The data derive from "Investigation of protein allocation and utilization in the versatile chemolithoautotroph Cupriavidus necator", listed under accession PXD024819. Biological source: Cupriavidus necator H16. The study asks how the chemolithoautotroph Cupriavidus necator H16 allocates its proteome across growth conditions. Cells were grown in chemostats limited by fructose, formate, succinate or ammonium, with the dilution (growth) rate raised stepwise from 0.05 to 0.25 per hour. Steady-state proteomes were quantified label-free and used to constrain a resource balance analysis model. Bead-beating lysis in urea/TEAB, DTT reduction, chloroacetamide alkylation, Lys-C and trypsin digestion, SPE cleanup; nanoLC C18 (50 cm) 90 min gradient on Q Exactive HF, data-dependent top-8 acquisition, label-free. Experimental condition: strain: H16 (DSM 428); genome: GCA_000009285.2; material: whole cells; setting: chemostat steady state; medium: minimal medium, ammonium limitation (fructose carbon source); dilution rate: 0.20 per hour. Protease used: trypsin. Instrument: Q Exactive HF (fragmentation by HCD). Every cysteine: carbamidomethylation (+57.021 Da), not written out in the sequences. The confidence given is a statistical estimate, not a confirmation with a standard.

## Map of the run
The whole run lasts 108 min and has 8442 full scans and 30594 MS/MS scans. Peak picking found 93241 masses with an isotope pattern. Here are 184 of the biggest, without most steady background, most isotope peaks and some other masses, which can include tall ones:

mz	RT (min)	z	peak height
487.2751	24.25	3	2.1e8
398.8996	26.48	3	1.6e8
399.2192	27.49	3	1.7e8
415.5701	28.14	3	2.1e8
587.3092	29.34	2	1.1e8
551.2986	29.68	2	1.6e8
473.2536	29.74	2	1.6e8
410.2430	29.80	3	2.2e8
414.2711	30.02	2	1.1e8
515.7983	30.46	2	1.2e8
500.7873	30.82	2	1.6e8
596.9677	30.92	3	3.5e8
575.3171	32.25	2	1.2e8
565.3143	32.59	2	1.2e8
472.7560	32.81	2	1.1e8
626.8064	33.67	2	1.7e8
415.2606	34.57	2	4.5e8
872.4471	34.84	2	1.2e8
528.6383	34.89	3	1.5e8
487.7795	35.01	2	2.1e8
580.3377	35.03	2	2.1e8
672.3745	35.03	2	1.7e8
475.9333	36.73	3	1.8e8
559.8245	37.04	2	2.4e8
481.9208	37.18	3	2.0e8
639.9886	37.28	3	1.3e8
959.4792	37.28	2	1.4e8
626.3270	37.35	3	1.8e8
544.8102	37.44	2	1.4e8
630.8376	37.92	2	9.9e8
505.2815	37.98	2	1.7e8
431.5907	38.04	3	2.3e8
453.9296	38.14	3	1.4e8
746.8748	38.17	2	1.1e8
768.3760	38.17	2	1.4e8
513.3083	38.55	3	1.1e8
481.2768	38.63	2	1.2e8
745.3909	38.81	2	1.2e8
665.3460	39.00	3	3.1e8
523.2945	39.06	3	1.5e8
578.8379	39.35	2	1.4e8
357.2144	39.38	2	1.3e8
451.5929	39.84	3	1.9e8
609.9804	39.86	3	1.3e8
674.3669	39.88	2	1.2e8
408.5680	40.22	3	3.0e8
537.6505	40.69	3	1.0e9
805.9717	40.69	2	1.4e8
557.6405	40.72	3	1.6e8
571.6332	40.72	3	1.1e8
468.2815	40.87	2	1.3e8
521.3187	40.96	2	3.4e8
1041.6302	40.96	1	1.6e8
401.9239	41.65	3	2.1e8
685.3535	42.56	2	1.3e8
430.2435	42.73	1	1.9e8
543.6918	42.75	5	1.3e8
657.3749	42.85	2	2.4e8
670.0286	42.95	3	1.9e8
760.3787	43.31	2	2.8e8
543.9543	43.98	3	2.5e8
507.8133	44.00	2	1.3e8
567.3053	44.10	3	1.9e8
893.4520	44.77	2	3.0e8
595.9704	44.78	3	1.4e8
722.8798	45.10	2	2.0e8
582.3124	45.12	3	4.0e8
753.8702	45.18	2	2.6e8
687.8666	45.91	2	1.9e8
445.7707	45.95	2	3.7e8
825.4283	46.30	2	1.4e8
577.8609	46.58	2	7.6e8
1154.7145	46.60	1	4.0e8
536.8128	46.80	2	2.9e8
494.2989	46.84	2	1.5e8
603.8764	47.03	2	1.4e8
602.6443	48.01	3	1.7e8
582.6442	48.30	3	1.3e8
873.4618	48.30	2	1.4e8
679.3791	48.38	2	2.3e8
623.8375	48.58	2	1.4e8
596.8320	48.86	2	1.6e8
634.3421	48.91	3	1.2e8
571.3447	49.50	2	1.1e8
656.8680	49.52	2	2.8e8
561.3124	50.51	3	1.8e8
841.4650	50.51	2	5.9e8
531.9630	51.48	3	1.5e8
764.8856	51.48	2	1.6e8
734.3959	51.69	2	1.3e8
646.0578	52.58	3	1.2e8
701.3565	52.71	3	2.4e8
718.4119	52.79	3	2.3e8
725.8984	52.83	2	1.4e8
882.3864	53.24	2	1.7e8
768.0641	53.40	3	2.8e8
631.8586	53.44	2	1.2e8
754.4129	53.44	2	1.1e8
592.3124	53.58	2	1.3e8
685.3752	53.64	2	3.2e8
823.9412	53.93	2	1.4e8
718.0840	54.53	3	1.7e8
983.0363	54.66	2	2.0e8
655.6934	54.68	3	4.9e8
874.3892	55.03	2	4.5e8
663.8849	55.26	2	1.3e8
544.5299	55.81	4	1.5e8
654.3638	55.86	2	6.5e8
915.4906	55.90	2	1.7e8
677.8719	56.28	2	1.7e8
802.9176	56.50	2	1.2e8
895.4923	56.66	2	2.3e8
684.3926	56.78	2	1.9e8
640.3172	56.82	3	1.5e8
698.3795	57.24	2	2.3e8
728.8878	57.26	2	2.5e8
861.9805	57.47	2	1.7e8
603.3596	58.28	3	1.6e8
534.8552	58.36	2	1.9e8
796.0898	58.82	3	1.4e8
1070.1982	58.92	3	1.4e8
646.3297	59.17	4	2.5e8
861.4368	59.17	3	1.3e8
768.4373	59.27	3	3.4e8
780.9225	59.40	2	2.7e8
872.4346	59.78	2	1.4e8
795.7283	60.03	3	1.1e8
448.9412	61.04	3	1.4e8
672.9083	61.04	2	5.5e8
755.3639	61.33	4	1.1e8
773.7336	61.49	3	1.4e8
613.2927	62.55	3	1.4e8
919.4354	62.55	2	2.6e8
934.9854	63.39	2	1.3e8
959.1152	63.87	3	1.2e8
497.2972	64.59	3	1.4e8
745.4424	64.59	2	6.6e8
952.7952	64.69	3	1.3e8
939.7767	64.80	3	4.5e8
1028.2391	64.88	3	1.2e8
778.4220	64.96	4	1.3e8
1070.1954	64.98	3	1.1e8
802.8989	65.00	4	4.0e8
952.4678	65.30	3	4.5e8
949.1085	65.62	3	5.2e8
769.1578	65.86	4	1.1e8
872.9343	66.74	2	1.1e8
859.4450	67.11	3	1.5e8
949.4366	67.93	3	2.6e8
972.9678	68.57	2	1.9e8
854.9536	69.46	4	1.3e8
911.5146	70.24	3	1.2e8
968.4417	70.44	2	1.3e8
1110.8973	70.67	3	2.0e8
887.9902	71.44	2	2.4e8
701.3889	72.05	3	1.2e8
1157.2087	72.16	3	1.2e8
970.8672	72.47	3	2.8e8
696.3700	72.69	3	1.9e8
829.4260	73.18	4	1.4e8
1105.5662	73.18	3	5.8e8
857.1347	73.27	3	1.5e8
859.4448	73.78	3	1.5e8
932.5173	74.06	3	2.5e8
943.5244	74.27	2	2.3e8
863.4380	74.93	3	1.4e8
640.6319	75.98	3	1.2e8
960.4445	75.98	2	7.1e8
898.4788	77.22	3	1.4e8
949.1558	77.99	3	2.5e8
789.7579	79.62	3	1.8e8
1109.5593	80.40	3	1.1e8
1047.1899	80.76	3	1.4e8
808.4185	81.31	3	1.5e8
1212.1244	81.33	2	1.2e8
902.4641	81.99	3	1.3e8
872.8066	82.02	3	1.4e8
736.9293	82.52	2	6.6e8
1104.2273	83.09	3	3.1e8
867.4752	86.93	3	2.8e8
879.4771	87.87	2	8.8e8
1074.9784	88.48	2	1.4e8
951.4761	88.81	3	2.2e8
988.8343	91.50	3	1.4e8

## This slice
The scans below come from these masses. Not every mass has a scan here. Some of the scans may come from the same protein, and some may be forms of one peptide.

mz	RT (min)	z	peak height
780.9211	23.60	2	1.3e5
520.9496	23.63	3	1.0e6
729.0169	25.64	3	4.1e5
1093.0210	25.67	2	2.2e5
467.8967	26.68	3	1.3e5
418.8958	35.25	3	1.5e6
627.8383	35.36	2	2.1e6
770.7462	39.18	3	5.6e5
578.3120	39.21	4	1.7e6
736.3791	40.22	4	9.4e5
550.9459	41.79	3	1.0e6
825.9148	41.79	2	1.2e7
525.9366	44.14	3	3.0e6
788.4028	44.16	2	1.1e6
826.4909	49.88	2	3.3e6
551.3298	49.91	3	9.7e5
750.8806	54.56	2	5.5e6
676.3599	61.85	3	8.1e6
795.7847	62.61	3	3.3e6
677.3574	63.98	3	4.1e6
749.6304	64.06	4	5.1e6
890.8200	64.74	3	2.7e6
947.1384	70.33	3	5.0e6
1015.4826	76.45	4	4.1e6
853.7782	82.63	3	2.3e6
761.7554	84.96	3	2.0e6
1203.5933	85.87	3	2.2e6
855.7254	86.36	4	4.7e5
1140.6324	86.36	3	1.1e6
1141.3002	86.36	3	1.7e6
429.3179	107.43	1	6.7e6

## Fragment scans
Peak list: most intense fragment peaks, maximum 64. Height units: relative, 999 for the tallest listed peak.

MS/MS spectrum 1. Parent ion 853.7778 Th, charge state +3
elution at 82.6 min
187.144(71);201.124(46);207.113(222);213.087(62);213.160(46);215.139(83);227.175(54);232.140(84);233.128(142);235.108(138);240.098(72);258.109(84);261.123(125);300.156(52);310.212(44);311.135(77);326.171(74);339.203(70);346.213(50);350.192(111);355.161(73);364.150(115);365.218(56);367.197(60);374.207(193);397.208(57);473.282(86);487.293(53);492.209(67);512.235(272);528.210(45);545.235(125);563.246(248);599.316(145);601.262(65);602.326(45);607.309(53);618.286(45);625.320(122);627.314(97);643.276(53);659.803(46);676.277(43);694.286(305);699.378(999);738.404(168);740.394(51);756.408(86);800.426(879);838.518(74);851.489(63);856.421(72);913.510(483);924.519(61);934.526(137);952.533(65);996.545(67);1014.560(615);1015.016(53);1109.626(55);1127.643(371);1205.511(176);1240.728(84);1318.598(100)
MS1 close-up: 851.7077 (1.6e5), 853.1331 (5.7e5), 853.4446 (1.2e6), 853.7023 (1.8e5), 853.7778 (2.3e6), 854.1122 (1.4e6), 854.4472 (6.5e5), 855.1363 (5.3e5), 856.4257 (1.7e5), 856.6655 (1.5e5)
Peptide call: SFEQAMPDLADLLLTLTPEQIGR selected as M+1 - 99%
What each peak is: y2 232.140, y4 473.282, y5 602.326, y6 699.378, y6^2 350.192, y7 800.426, y8 913.510, y9 1014.560, y10 1127.643, y11 1240.728, b2 235.108, b3 364.150, b4 492.209, b5 563.246, b6 694.286, b11 1205.511, b12 1318.598, y9-18 996.545, y10-18 1109.626, b5-18 545.235, b6-18 676.277, a2 207.113, LT-28 internal 187.144, PD internal 213.087, LT internal 215.139, LL internal 227.175, EQ-18 internal 240.098, EQ internal 258.109, DLA internal 300.156, PDL internal 326.171, PEQ internal 355.161, PDLA internal 397.208, PDLAD internal 512.235, PDLADL internal 625.320

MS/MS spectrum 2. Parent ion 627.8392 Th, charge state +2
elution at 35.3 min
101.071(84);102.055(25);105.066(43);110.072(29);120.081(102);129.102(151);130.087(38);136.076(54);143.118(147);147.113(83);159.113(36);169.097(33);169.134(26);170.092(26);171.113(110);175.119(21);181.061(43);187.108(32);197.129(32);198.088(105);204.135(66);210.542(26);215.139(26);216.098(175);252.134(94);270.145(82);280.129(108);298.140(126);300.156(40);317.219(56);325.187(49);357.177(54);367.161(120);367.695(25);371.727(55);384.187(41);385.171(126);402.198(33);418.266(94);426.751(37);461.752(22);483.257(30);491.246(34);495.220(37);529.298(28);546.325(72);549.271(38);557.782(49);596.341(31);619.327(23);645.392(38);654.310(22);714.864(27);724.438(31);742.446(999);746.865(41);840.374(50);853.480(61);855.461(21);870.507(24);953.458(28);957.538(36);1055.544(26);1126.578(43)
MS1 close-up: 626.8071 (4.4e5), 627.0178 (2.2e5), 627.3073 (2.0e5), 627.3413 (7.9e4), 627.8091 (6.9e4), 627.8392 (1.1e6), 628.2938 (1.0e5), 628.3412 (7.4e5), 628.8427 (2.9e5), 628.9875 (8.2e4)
Peptide call: KAEAYVEFLGK - 90%
What each peak is: y1 147.113, y2 204.135, y3 317.219, y7 855.461, y9 1055.544, y10 1126.578, y1-18 129.102, y1-17 130.087, y2-17 187.108, precursor-17^2 619.327, imm E 102.055, imm F 120.081, imm Y 136.076

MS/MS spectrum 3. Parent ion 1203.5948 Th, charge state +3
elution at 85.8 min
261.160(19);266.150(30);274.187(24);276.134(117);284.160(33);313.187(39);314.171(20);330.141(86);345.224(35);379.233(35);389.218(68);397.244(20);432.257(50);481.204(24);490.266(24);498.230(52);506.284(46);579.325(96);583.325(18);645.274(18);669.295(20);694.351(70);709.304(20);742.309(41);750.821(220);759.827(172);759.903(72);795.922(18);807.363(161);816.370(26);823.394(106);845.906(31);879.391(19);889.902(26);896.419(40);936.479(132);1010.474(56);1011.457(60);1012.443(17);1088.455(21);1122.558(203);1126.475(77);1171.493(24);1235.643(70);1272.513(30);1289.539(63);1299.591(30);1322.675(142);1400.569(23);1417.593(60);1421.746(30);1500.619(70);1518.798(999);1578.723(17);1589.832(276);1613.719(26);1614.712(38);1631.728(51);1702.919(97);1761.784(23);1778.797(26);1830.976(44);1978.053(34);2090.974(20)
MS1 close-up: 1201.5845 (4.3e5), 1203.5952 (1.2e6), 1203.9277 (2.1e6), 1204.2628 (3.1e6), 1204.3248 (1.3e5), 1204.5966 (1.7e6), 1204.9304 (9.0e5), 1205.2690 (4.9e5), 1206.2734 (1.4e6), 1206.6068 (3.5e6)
Peptide call: SAGNPAGNNLDDYQTLFQLAPVSLWLEDFSAVR - 99%
What each peak is: y2 274.187, y3 345.224, y4 432.257, y5 579.325, y6 694.351, y7 823.394, y8 936.479, y9 1122.558, y10 1235.643, y11 1322.675, y12 1421.746, y13 1518.798, y13^2 759.903, y14 1589.832, y15 1702.919, y16 1830.976, y17 1978.053, b4 330.141, b6 498.230, b8 669.295, b10 896.419, b11 1011.457, b12 1126.475, b13 1289.539, b14 1417.593, b16 1631.728, b17 1778.797, b20 2090.974, b6-17 481.204, b10-17 879.391, b13-17 1272.513, b14-17 1400.569, b16-18 1613.719, b16-17 1614.712, b17-17 1761.784, LF internal 261.160, PVS-18 internal 266.150, FQ internal 276.134, PVS internal 284.160, QLA internal 313.187, LFQ internal 389.218, PVSL internal 397.244, QTLF internal 490.266, PVSLW internal 583.325

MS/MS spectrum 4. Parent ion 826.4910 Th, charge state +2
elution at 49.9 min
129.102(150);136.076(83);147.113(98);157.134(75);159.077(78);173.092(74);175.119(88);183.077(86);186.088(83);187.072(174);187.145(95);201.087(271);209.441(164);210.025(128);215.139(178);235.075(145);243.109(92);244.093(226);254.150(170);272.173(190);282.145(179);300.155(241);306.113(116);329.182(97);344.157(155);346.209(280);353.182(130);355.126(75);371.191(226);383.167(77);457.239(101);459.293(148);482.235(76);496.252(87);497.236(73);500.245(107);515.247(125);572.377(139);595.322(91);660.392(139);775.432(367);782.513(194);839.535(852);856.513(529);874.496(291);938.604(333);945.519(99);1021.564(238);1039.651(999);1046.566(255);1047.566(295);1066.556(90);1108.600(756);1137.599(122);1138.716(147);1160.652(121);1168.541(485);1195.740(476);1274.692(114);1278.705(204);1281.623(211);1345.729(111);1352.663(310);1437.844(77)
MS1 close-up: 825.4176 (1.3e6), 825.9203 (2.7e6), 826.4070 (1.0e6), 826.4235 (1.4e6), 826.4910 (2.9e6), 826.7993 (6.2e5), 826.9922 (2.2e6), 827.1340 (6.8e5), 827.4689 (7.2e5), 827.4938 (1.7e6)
Peptide call: ITGGQGVTVGPILLGAAK - 90%
What each peak is: y1 147.113, y4 346.209, y5 459.293, y6 572.377, y8 782.513, y9 839.535, y10 938.604, y11 1039.651, y12 1138.716, y13 1195.740, y16 1437.844, b2 215.139, b4 329.182, b5 457.239, y1-18 129.102, b3-18 254.150, b6-18 496.252, b6-17 497.236, b7-18 595.322, a2 187.145, GGQ internal 243.109, TGGQ internal 344.157
Probable co-eluting peptide: GEGEGISFVSTLTTPR, 2+, precursor 825.92. Ions: y1 175.119, b2 187.072, b3 244.093, y2 272.173, y7 775.432, y8 874.496, y9 1021.564, y10 1108.600, y12 1278.705

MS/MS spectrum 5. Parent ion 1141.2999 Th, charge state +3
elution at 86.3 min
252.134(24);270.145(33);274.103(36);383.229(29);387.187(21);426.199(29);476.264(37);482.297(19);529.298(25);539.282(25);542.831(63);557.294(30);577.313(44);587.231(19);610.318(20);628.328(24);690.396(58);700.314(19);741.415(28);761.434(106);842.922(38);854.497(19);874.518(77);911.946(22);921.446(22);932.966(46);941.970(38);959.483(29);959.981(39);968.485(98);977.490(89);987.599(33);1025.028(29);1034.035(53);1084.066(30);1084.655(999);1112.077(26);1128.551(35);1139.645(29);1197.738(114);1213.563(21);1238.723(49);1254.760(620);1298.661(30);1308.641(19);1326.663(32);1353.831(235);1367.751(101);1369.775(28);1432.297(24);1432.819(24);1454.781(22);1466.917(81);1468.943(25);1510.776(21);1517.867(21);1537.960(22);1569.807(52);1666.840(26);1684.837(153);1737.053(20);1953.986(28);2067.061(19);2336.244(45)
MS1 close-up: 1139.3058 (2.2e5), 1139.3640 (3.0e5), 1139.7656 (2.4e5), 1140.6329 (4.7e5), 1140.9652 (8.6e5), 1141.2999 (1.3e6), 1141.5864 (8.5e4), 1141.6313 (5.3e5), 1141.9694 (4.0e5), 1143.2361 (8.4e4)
Peptide call: SEGLGIALLERVESDDPTALVGLPLIALTGMLR selected as M+2 - 99%
What each peak is: y4 476.264, y5 577.313, y6 690.396, y7 761.434, y8 874.518, y9 987.599, y10 1084.655, y10^2 542.831, y11 1197.738, y12 1254.760, y13 1353.831, y14 1466.917, y15 1537.960, y27^2 1432.297, b3 274.103, b4 387.187, b6 557.294, b7 628.328, b8 741.415, b9 854.497, b11 1139.645, b13 1367.751, b14 1454.781, b15 1569.807, b16 1684.837, b16^2 842.922, b18^2 941.970, b19 1953.986, b19^2 977.490, b20 2067.061, b20^2 1034.035, b22^2 1112.077, b23 2336.244, b5-18 426.199, b6-18 539.282, b7-18 610.318, b16-18 1666.840, b18-18^2 932.966, b19-18^2 968.485, b20-18^2 1025.028, a6 529.298, PTA-18 internal 252.134, PTA internal 270.145, PTAL internal 383.229, PTALV internal 482.297

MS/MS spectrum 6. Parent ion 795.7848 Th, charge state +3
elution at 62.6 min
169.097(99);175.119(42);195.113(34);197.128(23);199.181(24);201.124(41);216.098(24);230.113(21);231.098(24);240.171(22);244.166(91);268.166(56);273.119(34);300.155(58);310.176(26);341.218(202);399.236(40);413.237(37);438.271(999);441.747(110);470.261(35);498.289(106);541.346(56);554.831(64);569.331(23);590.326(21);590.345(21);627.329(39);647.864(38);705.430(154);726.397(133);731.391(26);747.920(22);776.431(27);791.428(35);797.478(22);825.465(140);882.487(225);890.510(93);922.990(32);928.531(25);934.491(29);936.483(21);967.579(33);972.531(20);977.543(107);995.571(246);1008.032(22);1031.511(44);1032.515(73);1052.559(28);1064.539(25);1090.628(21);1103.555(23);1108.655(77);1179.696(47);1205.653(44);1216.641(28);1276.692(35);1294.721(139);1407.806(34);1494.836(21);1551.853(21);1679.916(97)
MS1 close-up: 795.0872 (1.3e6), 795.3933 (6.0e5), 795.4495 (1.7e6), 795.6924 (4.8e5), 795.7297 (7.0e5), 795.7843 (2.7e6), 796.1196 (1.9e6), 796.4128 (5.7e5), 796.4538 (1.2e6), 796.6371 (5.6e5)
Peptide call: RELPMVVGLLADLSGQPAVPPPK selected as M+1 - 99%
What each peak is: y2 244.166, y3 341.218, y4 438.271, y7 705.430, y9 890.510, y10 977.543, y11 1090.628, y12 1205.653, y13 1276.692, b3 399.236, b5 627.329, b6 726.397, b7 825.465, b7^2 413.237, b8 882.487, b8^2 441.747, b9 995.571, b9^2 498.289, b10 1108.655, b10^2 554.831, b11 1179.696, b11^2 590.345, b12 1294.721, b12^2 647.864, b13 1407.806, b14 1494.836, b14^2 747.920, b15 1551.853, b15^2 776.431, b16 1679.916, a9 967.579, PA internal 169.097, PP internal 195.113, VP internal 197.128, LS internal 201.124, PAV internal 268.166, SGQ internal 273.119, LAD internal 300.155

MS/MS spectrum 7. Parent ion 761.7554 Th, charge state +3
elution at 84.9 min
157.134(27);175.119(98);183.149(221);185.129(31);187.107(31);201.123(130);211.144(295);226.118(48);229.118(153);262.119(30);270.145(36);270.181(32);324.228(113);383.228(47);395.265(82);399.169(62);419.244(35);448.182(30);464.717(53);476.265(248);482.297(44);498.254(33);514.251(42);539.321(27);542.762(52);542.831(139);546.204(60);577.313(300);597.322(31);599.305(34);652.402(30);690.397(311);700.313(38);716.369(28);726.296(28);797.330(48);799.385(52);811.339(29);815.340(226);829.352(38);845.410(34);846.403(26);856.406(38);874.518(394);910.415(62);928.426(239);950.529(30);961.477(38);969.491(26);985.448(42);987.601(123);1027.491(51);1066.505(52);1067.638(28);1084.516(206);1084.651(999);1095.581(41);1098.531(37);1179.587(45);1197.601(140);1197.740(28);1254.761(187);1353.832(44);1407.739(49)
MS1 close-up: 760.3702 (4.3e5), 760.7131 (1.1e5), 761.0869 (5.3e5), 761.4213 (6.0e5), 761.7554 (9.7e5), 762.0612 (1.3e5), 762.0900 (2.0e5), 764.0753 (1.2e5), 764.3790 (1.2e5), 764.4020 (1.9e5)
Peptide call: VESDDPTALVGLPLIALTGMLR selected as M+2 - 99%
What each peak is: y1 175.119, y3 419.244, y4 476.265, y5 577.313, y6 690.397, y8 874.518, y9 987.601, y10 1084.651, y10^2 542.831, y11 1197.740, y12 1254.761, y13 1353.832, b2 229.118, b5 546.204, b8 815.340, b9 928.426, b10 1027.491, b11 1084.516, b12 1197.601, b14 1407.739, y10-17 1067.638, b7-18 726.296, b8-18 797.330, b9-18 910.415, b11-18 1066.505, b12-18 1179.587, a2 201.123, AL-28 internal 157.134, LP-28 internal 183.149, AL internal 185.129, LP internal 211.144, PTA internal 270.145, LVG internal 270.181, LPL internal 324.228, PTAL internal 383.228, PLIA internal 395.265, PTALV internal 482.297, PTALVG internal 539.321

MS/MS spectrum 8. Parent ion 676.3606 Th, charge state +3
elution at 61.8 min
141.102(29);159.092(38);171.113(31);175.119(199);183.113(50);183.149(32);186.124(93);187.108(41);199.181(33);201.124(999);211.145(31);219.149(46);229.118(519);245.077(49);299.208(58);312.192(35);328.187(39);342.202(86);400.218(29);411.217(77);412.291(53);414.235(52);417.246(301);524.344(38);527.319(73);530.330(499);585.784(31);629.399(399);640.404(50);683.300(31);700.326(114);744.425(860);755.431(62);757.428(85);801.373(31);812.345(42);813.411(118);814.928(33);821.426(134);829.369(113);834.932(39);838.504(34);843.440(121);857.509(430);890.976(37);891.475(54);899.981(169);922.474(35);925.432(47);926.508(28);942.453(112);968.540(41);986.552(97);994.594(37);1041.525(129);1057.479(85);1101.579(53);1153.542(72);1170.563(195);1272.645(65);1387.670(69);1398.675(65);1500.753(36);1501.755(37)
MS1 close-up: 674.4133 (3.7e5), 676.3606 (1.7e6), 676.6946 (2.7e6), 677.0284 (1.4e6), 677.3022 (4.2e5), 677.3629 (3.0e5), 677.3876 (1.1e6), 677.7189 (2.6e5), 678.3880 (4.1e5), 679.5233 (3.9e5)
Peptide call: DLLGKLDGNDELDVLLER - 99%
What each peak is: y1 175.119, y3 417.246, y4 530.330, y5 629.399, y6 744.425, y7 857.509, y8 986.552, y9 1101.579, y11 1272.645, y12 1387.670, y13 1500.753, y14^2 814.928, y15^2 843.440, y16^2 899.981, b2 229.118, b3 342.202, b5 527.319, b6 640.404, b7 755.431, b10 1041.525, b11 1170.563, b11^2 585.784, b13 1398.675, y3-17 400.218, y8-18 968.540, y15-17^2 834.932, y16-18^2 890.976, y16-17^2 891.475, b6-17^2 312.192, b11-17 1153.542, a2 201.124, LG internal 171.113, GK internal 186.124, DE internal 245.077, LGK internal 299.208, LDV internal 328.187, LLGK internal 412.291, GKLD internal 414.235, y13+i 1501.755

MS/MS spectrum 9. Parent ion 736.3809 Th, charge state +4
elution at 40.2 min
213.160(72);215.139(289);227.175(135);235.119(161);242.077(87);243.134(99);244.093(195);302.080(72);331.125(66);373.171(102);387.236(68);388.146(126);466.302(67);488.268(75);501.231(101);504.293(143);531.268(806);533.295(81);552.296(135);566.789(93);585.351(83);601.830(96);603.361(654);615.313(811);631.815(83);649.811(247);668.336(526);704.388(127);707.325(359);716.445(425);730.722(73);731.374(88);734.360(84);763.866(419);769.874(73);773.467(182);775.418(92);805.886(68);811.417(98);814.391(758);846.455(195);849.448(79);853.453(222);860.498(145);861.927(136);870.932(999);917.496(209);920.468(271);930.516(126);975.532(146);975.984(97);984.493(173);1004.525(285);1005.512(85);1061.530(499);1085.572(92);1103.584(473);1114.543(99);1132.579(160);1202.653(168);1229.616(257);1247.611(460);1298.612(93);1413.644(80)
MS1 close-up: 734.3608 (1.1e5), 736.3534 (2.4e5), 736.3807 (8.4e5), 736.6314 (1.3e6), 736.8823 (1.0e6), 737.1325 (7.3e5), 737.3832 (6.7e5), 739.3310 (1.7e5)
Peptide call: HPGVLVIGSDQVLTLDGEQMGKPGTHEK - 99%
What each peak is: y6 668.336, y8 853.453, y9 984.493, y12 1298.612, y12^2 649.811, y13 1413.644, y13^2 707.325, y14^2 763.866, y15^2 814.391, y16^2 870.932, y17^2 920.468, b2 235.119, b5 504.293, b6 603.361, b7 716.445, b8 773.467, b8^2 387.236, b9 860.498, b10 975.532, b10^2 488.268, b11 1103.584, b11^2 552.296, b12 1202.653, b12^2 601.830, y16-18^2 861.927, y18-17^2 975.984, b6-18 585.351, b11-18 1085.572, VL internal 213.160, LT internal 215.139, DQ internal 244.093, SDQ internal 331.125, IGSD internal 373.171, GSDQ internal 388.146, PGVLV internal 466.302

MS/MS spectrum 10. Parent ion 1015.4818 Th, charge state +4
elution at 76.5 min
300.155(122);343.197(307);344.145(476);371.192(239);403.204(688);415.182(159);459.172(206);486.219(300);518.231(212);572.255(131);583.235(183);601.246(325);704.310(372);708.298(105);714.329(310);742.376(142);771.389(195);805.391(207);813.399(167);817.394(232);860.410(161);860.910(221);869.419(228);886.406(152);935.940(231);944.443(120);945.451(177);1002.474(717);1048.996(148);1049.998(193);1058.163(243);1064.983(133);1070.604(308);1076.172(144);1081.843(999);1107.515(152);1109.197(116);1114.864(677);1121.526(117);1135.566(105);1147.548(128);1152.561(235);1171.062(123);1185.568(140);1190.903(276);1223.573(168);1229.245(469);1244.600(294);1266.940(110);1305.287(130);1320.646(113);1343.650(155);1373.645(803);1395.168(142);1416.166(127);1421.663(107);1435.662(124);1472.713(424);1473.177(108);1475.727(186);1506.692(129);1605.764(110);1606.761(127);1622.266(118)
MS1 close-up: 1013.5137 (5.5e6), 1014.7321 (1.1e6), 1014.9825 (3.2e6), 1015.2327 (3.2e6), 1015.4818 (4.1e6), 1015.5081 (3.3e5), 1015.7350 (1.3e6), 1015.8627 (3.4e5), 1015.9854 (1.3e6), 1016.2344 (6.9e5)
Peptide call: AADLDDLVANLDTVFRDDMLDQHVEELGQLWDGGNR selected as M+3 - 95%
What each peak is: y4 403.204, y5 518.231, y6 704.310, y7 817.394, y8 945.451, y9 1002.474, y11 1244.600, y12 1373.645, y13 1472.713, y14^2 805.391, y15^2 869.419, y18^2 1048.996, y25^2 1473.177, y27^3 1058.163, y28^2 1622.266, y28^3 1081.843, y29^3 1114.864, y30^3 1152.561, y31^3 1190.903, y32^3 1229.245, y33^3 1266.940, y34^3 1305.287, b4 371.192, b5 486.219, b6 601.246, b7 714.329, b8 813.399, y6-17^2 344.145, y15-18^2 860.410, y15-17^2 860.910, b6-18 583.235, a4 343.197, ADL internal 300.155, ADLD internal 415.182, DLDD internal 459.172

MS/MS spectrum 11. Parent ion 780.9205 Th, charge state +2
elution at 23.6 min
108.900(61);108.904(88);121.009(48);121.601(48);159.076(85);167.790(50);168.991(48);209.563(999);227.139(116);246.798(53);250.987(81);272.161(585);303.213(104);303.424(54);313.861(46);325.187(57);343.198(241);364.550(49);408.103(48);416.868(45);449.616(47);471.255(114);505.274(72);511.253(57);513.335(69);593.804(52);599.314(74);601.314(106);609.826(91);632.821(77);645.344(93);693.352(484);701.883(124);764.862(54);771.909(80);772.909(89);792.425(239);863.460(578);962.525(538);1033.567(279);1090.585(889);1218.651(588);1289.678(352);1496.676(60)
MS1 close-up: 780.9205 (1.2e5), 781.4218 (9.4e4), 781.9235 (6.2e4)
Peptide call: SALAQGAVAVSTSDRK - 99%
What each peak is: y2 303.213, y4 505.274, y6 693.352, y7 792.425, y8 863.460, y9 962.525, y10 1033.567, y11 1090.585, y12 1218.651, y12^2 609.826, y13 1289.678, y13^2 645.344, y14^2 701.883, b2 159.076, b3 272.161, b4 343.198, b5 471.255, b7 599.314, y12-17^2 601.314, b4-18 325.187, b6-17 511.253, precursor-18^2 771.909

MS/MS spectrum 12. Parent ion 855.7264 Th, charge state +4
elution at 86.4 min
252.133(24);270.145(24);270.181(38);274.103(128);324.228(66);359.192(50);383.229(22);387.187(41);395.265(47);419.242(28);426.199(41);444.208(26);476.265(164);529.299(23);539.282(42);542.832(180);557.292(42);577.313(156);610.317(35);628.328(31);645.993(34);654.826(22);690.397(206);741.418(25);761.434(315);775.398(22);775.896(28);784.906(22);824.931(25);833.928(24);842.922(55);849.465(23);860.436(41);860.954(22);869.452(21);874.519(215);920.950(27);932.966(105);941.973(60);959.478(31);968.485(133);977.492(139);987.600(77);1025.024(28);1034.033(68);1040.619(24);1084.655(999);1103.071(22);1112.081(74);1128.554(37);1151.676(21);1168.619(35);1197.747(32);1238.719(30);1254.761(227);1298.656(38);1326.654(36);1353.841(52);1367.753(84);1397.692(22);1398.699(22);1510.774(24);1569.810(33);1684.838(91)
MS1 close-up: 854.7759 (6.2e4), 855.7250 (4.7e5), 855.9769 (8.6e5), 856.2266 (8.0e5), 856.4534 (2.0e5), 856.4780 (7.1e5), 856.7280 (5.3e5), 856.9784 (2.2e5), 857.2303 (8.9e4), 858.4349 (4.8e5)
Peptide call: SEGLGIALLERVESDDPTALVGLPLIALTGMLR - 99%
What each peak is: y3 419.242, y4 476.265, y5 577.313, y6 690.397, y7 761.434, y8 874.519, y9 987.600, y10 1084.655, y10^2 542.832, y11 1197.747, y12 1254.761, b3 274.103, b4 387.187, b5 444.208, b6 557.292, b7 628.328, b8 741.418, b12 1238.719, b13 1367.753, b15 1569.810, b16 1684.838, b16^2 842.922, b18^2 941.973, b19^2 977.492, b20^2 1034.033, b22^2 1112.081, b23^2 1168.619, b5-18 426.199, b6-18 539.282, b7-18 610.317, b18-18^2 932.966, b19-18^2 968.485, b20-18^2 1025.024, b22-18^2 1103.071, a4 359.192, a6 529.299, PTA-18 internal 252.133, PTA internal 270.145, LVG internal 270.181, LPL internal 324.228, PTAL internal 383.229, PLIA internal 395.265

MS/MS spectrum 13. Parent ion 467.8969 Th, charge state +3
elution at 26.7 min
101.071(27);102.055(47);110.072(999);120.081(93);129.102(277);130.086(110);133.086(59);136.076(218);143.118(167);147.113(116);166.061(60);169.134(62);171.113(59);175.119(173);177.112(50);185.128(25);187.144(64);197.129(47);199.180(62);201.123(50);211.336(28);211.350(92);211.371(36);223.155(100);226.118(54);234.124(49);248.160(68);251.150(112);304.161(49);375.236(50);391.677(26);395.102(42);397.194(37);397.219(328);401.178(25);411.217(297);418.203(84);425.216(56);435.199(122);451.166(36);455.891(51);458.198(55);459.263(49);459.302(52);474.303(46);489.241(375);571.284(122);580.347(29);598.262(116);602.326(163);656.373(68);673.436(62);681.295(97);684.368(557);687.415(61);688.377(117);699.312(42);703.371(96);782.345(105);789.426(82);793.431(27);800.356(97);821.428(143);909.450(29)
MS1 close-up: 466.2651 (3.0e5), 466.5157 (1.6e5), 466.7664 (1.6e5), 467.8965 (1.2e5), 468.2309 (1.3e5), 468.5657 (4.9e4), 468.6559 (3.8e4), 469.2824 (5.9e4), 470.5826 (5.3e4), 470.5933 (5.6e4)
Peptide call: RDYYTTLANER - 99%
What each peak is: y1 175.119, y2 304.161, y3 418.203, y4 489.241, y5 602.326, y6 703.371, b3 435.199, b4 598.262, b5 699.312, b6 800.356, y3-17 401.178, b5-18 681.295, b6-18 782.345, b6-18^2 391.677, imm E 102.055, imm Y 136.076

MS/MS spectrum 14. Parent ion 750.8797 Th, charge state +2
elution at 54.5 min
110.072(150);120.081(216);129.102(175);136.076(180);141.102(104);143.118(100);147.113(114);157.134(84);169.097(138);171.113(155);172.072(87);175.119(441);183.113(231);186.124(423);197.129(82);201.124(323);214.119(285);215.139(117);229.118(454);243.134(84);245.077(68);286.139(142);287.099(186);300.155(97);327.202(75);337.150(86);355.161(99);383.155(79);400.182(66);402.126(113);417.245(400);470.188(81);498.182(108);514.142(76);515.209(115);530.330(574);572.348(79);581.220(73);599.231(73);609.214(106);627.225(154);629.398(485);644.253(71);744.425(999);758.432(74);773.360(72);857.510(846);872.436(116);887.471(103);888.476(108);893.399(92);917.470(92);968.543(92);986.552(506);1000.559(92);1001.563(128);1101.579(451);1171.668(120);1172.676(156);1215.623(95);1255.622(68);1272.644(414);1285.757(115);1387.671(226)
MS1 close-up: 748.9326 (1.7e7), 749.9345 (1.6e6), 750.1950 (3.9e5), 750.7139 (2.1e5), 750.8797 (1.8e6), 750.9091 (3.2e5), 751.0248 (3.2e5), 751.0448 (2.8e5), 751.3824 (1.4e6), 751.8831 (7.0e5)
Relative to scan 8, this peptide measures about 526.32 Da lighter. Recurring here: scan 8's y4, y5, y6, y7, y8, y9, y11 and y12. Shifted by that mass: scan 8's b7 to 229.118 (b2 here), b10 to 515.209 (b5 here), b11 to 644.253 (b6 here).
Peptide call: LDGNDELDVLLER - 99%
What each peak is: y1 175.119, y3 417.245, y4 530.330, y5 629.398, y6 744.425, y7 857.510, y8 986.552, y9 1101.579, y10 1215.623, y11 1272.644, y12 1387.671, b2 229.118, b3 286.139, b4 400.182, b5 515.209, b6 644.253, y8-18 968.543, y11-17 1255.622, b4-17 383.155, b5-17 498.182, b6-17 627.225, a2 201.124, GN internal 172.072, EL-28 internal 215.139, EL internal 243.134, DE internal 245.077, DGN internal 287.099, DGND internal 402.126

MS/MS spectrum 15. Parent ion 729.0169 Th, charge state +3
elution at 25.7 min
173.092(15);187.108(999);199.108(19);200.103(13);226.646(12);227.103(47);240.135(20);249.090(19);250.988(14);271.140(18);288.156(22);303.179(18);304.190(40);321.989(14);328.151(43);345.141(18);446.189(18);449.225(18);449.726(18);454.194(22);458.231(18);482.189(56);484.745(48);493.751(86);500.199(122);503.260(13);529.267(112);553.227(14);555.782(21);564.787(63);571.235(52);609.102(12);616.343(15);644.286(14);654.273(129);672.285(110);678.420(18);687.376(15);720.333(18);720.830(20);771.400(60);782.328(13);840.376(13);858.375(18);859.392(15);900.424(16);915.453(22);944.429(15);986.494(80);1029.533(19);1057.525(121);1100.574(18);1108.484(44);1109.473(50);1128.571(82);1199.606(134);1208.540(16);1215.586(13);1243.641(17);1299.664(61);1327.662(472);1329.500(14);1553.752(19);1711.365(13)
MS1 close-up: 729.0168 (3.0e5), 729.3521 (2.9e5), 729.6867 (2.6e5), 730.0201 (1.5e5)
Peptide call: LVRSEADSGAAAAQPETGDATPA - 90%
What each peak is: y2 187.108, y3 288.156, y9 858.375, b7 771.400, b9 915.453, b9^2 458.231, b10 986.494, b10^2 493.751, b11 1057.525, b11^2 529.267, b12 1128.571, b12^2 564.787, b13 1199.606, b14 1327.662, b16 1553.752, y9-18 840.376, b9-18^2 449.225, b10-18^2 484.745, b12-18^2 555.782, a11 1029.533, a12 1100.574, a14 1299.664, AT internal 173.092, TP internal 199.108, AQ internal 200.103, PE internal 227.103, AAQ internal 271.140, PET internal 328.151, TGDA internal 345.141, PETGD internal 500.199, PETGDA internal 571.235, b9-18^2+i 449.726

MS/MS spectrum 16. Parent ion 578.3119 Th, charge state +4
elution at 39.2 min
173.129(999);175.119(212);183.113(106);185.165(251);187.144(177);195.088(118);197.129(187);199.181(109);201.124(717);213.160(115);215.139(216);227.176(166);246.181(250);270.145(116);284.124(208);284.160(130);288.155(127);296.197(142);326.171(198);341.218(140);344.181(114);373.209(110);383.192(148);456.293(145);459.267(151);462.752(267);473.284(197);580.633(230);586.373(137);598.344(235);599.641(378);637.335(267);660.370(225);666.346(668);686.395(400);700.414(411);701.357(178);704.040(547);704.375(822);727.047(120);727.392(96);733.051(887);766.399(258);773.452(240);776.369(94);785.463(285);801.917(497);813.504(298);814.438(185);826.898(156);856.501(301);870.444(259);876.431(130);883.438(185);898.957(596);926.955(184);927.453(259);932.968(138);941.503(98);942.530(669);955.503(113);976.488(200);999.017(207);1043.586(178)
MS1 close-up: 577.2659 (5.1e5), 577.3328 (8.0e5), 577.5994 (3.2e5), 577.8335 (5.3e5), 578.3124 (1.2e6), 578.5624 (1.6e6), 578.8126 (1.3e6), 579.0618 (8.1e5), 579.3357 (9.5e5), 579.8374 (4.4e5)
Peptide call: LSLSIGHATCLQGDRLNEVVK - 99%
What each peak is: y2 246.181, y3^2 173.129, y13^2 766.399, y14^2 801.917, y15^2 870.444, y15^3 580.633, y16^2 898.957, y16^3 599.641, y17^2 955.503, y17^3 637.335, y18^2 999.017, y18^3 666.346, y19^3 704.040, y20^3 733.051, b2 201.124, b2-18 183.113, b3-18 296.197, GH internal 195.088, SLS-18 internal 270.145, SLS internal 288.155, y19^3+i 704.375
Probable co-eluting peptide: LTELNLQAVR, 2+, precursor 578.84. Ions: y1 175.119, b2 215.139, b3 344.181, y4 473.284, y6 700.414, y8 942.530, y9 1043.586

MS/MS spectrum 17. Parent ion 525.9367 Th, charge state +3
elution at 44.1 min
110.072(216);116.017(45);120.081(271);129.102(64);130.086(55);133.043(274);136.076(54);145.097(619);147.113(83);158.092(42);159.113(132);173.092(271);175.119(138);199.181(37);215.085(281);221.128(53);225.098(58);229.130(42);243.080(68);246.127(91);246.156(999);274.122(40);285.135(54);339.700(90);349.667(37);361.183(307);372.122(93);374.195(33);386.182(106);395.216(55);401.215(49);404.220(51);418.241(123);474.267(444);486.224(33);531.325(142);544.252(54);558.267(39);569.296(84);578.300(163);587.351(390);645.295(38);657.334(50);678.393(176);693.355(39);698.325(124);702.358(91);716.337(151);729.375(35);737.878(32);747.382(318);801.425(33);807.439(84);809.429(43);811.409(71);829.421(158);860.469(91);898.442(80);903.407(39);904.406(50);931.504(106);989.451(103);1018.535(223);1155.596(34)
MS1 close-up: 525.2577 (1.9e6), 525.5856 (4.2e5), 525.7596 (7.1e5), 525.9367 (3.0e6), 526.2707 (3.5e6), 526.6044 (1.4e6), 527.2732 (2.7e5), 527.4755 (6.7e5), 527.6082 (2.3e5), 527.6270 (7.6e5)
Peptide call: TATFHSALCLLDAR - 99%
What each peak is: y1 175.119, y2 246.156, y3 361.183, y4 474.267, y5 587.351, y6 747.382, y6^2 374.195, y7 860.469, y8 931.504, y9 1018.535, y10 1155.596, y10^2 578.300, y12^2 702.358, y13^2 737.878, b2 173.092, b5 558.267, b6 645.295, b7 716.337, b8 829.421, b9 989.451, y1-17 158.092, y2-17 229.130, y6-18 729.375, y10-18^2 569.296, y12-18^2 693.355, b7-18 698.325, b7-18^2 349.667, b8-18 811.409, b9-18^2 486.224, a2 145.097, a8 801.425, HS internal 225.098, LC-28 internal 246.127, LC internal 274.122, FH internal 285.135, TFH internal 386.182, imm H 110.072, imm F 120.081, imm C(cam) 133.043

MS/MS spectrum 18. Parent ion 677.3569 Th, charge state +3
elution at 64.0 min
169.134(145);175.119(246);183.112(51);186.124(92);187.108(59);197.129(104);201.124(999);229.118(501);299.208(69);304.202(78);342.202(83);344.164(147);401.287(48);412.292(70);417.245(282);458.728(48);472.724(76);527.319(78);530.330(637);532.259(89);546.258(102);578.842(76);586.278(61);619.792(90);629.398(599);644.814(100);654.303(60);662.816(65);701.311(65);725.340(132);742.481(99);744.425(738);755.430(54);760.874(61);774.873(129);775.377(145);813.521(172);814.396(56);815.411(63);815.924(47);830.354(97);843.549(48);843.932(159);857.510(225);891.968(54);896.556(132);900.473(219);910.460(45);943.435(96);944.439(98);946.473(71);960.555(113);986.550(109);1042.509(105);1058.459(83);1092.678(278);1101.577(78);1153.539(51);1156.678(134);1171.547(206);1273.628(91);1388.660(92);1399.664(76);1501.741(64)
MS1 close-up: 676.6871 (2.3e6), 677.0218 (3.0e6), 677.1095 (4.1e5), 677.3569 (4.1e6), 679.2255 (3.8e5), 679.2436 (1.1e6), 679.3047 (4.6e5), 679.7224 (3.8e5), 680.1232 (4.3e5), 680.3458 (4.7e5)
Peptide call: DLLGKLDGN(deam)DELDVLLER selected as M+2 - 90%
What each peak is: y1 175.119, y3 417.245, y4 530.330, y5 629.398, y6 744.425, y7 857.510, y8 986.550, y9 1101.577, y11 1273.628, y12 1388.660, y13 1501.741, y15^2 843.932, y16^2 900.473, b2 229.118, b3 342.202, b5 527.319, b7 755.430, b10 1042.509, b11 1171.547, b11^2 586.278, b13 1399.664, y16-17^2 891.968, b9-17 910.460, b11-18 1153.539, a2 201.124, GK internal 186.124, LGK internal 299.208, LLGK internal 412.292

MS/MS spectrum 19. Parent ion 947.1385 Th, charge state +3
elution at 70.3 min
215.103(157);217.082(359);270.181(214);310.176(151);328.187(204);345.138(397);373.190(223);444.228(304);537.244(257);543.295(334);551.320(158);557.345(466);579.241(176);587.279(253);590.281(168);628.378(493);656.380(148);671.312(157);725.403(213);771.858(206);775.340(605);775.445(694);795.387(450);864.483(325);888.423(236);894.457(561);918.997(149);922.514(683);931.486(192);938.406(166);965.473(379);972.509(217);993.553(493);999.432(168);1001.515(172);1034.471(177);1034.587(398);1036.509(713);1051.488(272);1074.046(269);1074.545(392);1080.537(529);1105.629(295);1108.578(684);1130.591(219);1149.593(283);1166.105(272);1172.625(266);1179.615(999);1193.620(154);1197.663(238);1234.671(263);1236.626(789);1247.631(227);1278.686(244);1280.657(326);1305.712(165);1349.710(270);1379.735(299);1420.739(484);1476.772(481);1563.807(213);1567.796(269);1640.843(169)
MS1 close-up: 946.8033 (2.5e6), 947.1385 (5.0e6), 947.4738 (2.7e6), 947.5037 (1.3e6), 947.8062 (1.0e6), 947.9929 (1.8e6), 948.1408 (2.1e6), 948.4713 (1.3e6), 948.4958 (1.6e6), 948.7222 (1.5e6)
Peptide call: SEQYALGLFEHSPVSLWVEDFSAVK selected as M+1 - 99%
What each peak is: y5 551.320, y7 795.387, y8 894.457, y9 1080.537, y10 1193.620, y11 1280.657, y13 1476.772, y14 1563.807, y19^2 1074.046, y20^2 1130.591, y21^2 1166.105, y22^2 1247.631, b2 217.082, b3 345.138, b5 579.241, y19^2+i 1074.545

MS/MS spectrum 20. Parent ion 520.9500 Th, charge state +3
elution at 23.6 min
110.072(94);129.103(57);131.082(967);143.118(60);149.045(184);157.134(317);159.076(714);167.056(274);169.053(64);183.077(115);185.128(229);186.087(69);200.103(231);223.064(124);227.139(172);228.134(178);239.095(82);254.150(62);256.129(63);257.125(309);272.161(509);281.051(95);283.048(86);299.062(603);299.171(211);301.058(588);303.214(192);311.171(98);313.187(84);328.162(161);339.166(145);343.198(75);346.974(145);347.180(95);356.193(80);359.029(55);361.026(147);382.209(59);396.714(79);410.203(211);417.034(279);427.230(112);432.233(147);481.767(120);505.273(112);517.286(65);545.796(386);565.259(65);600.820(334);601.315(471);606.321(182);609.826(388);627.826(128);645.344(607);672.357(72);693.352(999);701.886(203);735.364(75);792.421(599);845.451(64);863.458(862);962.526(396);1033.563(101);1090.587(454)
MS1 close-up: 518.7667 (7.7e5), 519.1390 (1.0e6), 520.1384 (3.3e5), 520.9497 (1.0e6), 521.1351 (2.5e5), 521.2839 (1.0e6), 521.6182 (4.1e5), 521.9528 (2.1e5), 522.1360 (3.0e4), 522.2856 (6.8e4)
Same neutral mass as scan 11, at another charge and at about the same time. The peaks in common include that scan's y7, y8, y9, y10, y11, y12^2, y13^2 and y14^2.
Peptide call: SALAQGAVAVSTSDRK - 99%
What each peak is: y2 303.214, y4 505.273, y5 606.321, y6 693.352, y6^2 347.180, y7 792.421, y7^2 396.714, y8 863.458, y8^2 432.233, y9 962.526, y9^2 481.767, y10 1033.563, y10^2 517.286, y11 1090.587, y11^2 545.796, y12^2 609.826, y13^2 645.344, y14^2 701.886, b2 159.076, b3 272.161, b4 343.198, y1-18 129.103, y8-18 845.451, y12-18^2 600.820, y12-17^2 601.315, b3-18 254.150, a2 131.082, AL-28 internal 157.134, AL internal 185.128, QG internal 186.087, AQ internal 200.103, GAV internal 228.134, AQG internal 257.125, GAVA internal 299.171, LAQ internal 313.187, AQGA internal 328.162, QGAV internal 356.193

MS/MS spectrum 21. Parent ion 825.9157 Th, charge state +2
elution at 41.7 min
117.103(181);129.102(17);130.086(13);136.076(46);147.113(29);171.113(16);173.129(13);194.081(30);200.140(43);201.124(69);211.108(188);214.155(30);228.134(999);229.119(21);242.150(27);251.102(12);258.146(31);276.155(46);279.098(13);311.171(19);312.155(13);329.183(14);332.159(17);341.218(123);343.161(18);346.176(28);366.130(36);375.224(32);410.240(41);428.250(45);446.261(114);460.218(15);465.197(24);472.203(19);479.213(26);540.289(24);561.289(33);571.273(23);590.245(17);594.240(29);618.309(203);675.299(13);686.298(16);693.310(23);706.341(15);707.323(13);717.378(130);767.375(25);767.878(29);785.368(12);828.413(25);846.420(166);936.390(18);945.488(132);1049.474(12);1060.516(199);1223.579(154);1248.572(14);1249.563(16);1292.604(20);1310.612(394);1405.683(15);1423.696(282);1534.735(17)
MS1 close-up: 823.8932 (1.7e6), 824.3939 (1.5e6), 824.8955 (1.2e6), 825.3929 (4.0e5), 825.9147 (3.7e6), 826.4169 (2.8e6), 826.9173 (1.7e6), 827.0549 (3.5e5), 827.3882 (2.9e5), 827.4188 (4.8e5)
Peptide call: VQISYDVEVGDAVEK - 99%
What each peak is: y1 147.113, y2 276.155, y3 375.224, y4 446.261, y5 561.289, y6 618.309, y7 717.378, y8 846.420, y9 945.488, y10 1060.516, y11 1223.579, y12 1310.612, y13 1423.696, b2 228.134, b3 341.218, b4 428.250, b6 706.341, y1-18 129.102, y1-17 130.086, y2-18 258.146, y8-18 828.413, y12-18 1292.604, y13-18 1405.683, y14-17 1534.735, y14-18^2 767.375, b2-17 211.108, b4-18 410.240, a2 200.140, AV internal 171.113, IS-28 internal 173.129, IS internal 201.124, QI-28 internal 214.155, VE internal 229.119, QI internal 242.150, SY internal 251.102, YD internal 279.098, QIS-18 internal 311.171, QIS internal 329.183, VGDA internal 343.161, SYD internal 366.130, SYDV internal 465.197, ISYD internal 479.213, imm Y 136.076, y14-18^2+i 767.878

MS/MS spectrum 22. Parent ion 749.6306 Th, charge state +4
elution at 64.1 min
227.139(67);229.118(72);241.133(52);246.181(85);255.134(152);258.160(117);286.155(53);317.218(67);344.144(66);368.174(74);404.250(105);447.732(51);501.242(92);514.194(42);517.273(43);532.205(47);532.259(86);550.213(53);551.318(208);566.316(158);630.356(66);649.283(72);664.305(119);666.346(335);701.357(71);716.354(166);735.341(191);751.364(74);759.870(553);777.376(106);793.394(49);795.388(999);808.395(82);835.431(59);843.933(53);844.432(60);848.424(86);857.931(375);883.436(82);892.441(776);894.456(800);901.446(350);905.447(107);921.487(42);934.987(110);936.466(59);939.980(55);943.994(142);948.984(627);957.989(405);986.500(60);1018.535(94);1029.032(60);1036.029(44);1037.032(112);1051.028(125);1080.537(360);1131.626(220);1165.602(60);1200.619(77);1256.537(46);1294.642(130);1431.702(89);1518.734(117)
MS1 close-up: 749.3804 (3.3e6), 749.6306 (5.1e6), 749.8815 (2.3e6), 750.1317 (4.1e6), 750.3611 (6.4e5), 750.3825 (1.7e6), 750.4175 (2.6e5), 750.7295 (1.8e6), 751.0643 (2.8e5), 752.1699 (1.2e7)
Peptide call: RSEQYALGLFEHSPVSLWVEDFSAVK selected as M+1 - 99%
What each peak is: y2 246.181, y3 317.218, y4 404.250, y5 551.318, y6 666.346, y7 795.388, y8 894.456, y8^2 447.732, y9 1080.537, b4 501.242, b5 664.305, b6 735.341, b6^2 368.174, b7 848.424, b8 905.447, b9 1018.535, b10 1165.602, b11 1294.642, b12 1431.702, b12^2 716.354, b13 1518.734, b13^2 759.870, b14^2 808.395, b15^2 857.931, b16^2 901.446, b17^2 957.989, b18^2 1051.028, y7-18 777.376, y9-17^2 532.259, b16-18^2 892.441, b17-18^2 948.984, VE internal 229.118, WV-28 internal 258.160, WV internal 286.155, VED internal 344.144

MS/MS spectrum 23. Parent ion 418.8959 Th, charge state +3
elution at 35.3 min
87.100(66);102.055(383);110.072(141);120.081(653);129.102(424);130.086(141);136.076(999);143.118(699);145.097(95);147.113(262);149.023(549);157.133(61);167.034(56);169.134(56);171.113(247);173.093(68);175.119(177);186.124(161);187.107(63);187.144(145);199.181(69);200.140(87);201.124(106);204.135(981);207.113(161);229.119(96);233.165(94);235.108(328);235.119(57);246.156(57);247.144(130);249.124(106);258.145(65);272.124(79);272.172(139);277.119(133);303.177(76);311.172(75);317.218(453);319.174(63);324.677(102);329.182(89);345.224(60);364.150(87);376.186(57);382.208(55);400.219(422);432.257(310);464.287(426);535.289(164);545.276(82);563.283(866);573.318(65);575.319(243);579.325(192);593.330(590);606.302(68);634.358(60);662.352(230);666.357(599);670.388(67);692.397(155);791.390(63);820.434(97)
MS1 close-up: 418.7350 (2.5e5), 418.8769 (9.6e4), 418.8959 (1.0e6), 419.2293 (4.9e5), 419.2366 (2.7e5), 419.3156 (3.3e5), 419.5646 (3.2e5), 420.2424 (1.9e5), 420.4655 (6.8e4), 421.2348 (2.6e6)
The same neutral mass as scan 2, at another charge and at about the same time. The peaks in common include scan 2's y1, y2 and y3.
Peptide call: KAEAYVEFLGK - 99%
What each peak is: y1 147.113, y2 204.135, y3 317.218, y4 464.287, y5 593.330, y6 692.397, b2 200.140, b3 329.182, b4 400.219, b5 563.283, b6 662.352, b7 791.390, y1-18 129.102, y1-17 130.086, y2-18 186.124, y2-17 187.107, y5-18 575.319, b3-18 311.172, b4-18 382.208, b5-18 545.276, a5 535.289, a6 634.358, LG-28 internal 143.118, LG internal 171.113, VE-28 internal 201.124, AY-28 internal 207.113, VE internal 229.119, AY internal 235.108, EF-28 internal 249.124, AEA internal 272.124, EF internal 277.119, EAY internal 364.150, VEF internal 376.186, imm E 102.055, imm F 120.081, imm Y 136.076

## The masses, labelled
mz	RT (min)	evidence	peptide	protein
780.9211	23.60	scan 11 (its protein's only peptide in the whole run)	SALAQGAVAVSTSDRK	Glycerol-3-phosphate responsive antiterminator (Q0K1Y7) (rests on one peptide)
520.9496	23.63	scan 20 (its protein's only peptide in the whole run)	SALAQGAVAVSTSDRK	Glycerol-3-phosphate responsive antiterminator (Q0K1Y7) (rests on one peptide)
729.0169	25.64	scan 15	LVRSEADSGAAAAQPETGDATPA	tssB
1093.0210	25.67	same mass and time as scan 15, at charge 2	LVRSEADSGAAAAQPETGDATPA	tssB
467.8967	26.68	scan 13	RDYYTTLANER	Diguanylate cyclase (Q0KD09)
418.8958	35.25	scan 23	KAEAYVEFLGK	Diguanylate cyclase (Q0KD09)
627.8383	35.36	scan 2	KAEAYVEFLGK	Diguanylate cyclase (Q0KD09)
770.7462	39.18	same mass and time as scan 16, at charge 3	LSLSIGHATCLQGDRLNEVVK	Diguanylate cyclase (Q0KD09)
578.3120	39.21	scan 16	LSLSIGHATCLQGDRLNEVVK	Diguanylate cyclase (Q0KD09)
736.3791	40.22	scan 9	HPGVLVIGSDQVLTLDGEQMGKPGTHEK	7-methyl-GTP pyrophosphatase (Q0K8L5)
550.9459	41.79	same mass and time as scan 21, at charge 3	VQISYDVEVGDAVEK	tssB
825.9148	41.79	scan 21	VQISYDVEVGDAVEK	tssB
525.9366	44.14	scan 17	TATFHSALCLLDAR	7-methyl-GTP pyrophosphatase (Q0K8L5)
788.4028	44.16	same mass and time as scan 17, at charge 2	TATFHSALCLLDAR	7-methyl-GTP pyrophosphatase (Q0K8L5)
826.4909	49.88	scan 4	ITGGQGVTVGPILLGAAK	maeB
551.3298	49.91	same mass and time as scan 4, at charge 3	ITGGQGVTVGPILLGAAK	maeB
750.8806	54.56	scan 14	LDGNDELDVLLER	tssB
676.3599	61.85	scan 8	DLLGKLDGNDELDVLLER	tssB
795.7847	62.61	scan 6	RELPMVVGLLADLSGQPAVPPPK selected as M+1	tssB
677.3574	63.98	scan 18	DLLGKLDGN(deam)DELDVLLER selected as M+2	tssB
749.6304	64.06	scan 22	RSEQYALGLFEHSPVSLWVEDFSAVK selected as M+1	Diguanylate cyclase (Q0KD09)
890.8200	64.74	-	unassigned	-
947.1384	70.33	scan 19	SEQYALGLFEHSPVSLWVEDFSAVK selected as M+1	Diguanylate cyclase (Q0KD09)
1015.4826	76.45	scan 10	AADLDDLVANLDTVFRDDMLDQHVEELGQLWDGGNR selected as M+3	Diguanylate cyclase (Q0KD09)
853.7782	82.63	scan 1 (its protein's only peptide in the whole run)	SFEQAMPDLADLLLTLTPEQIGR selected as M+1	Lipoprotein (A0AAE5ZA10) (rests on one peptide)
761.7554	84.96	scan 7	VESDDPTALVGLPLIALTGMLR selected as M+2	7-methyl-GTP pyrophosphatase (Q0K8L5)
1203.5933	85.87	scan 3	SAGNPAGNNLDDYQTLFQLAPVSLWLEDFSAVR	Diguanylate cyclase (Q0KD09)
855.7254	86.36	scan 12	SEGLGIALLERVESDDPTALVGLPLIALTGMLR	7-methyl-GTP pyrophosphatase (Q0K8L5)
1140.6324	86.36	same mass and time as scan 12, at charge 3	SEGLGIALLERVESDDPTALVGLPLIALTGMLR	7-methyl-GTP pyrophosphatase (Q0K8L5)
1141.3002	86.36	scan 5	SEGLGIALLERVESDDPTALVGLPLIALTGMLR selected as M+2	7-methyl-GTP pyrophosphatase (Q0K8L5)
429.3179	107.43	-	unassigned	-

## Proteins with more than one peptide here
- Scans 2, 3, 10, 13, 16, 19, 22 and 23: 7 peptides of Diguanylate cyclase (H16_A0969, Q0KD09). These scans cover residues 13-45, 92-127, 180-205, 333-343, 457-477 and 488-498 of its 501 residues.
- Scans 5, 7, 9, 12 and 17: 4 peptides of 7-methyl-GTP pyrophosphatase (H16_A2573, Q0K8L5). These scans cover residues 65-92, 104-117 and 158-190 of its 199 residues.
- Scans 6, 8, 14, 15, 18 and 21: 5 peptides of Type VI secretion system contractile sheath small subunit (tssB, Q0JYF8). These scans cover residues 17-54, 129-146 and 156-178 of its 178 residues.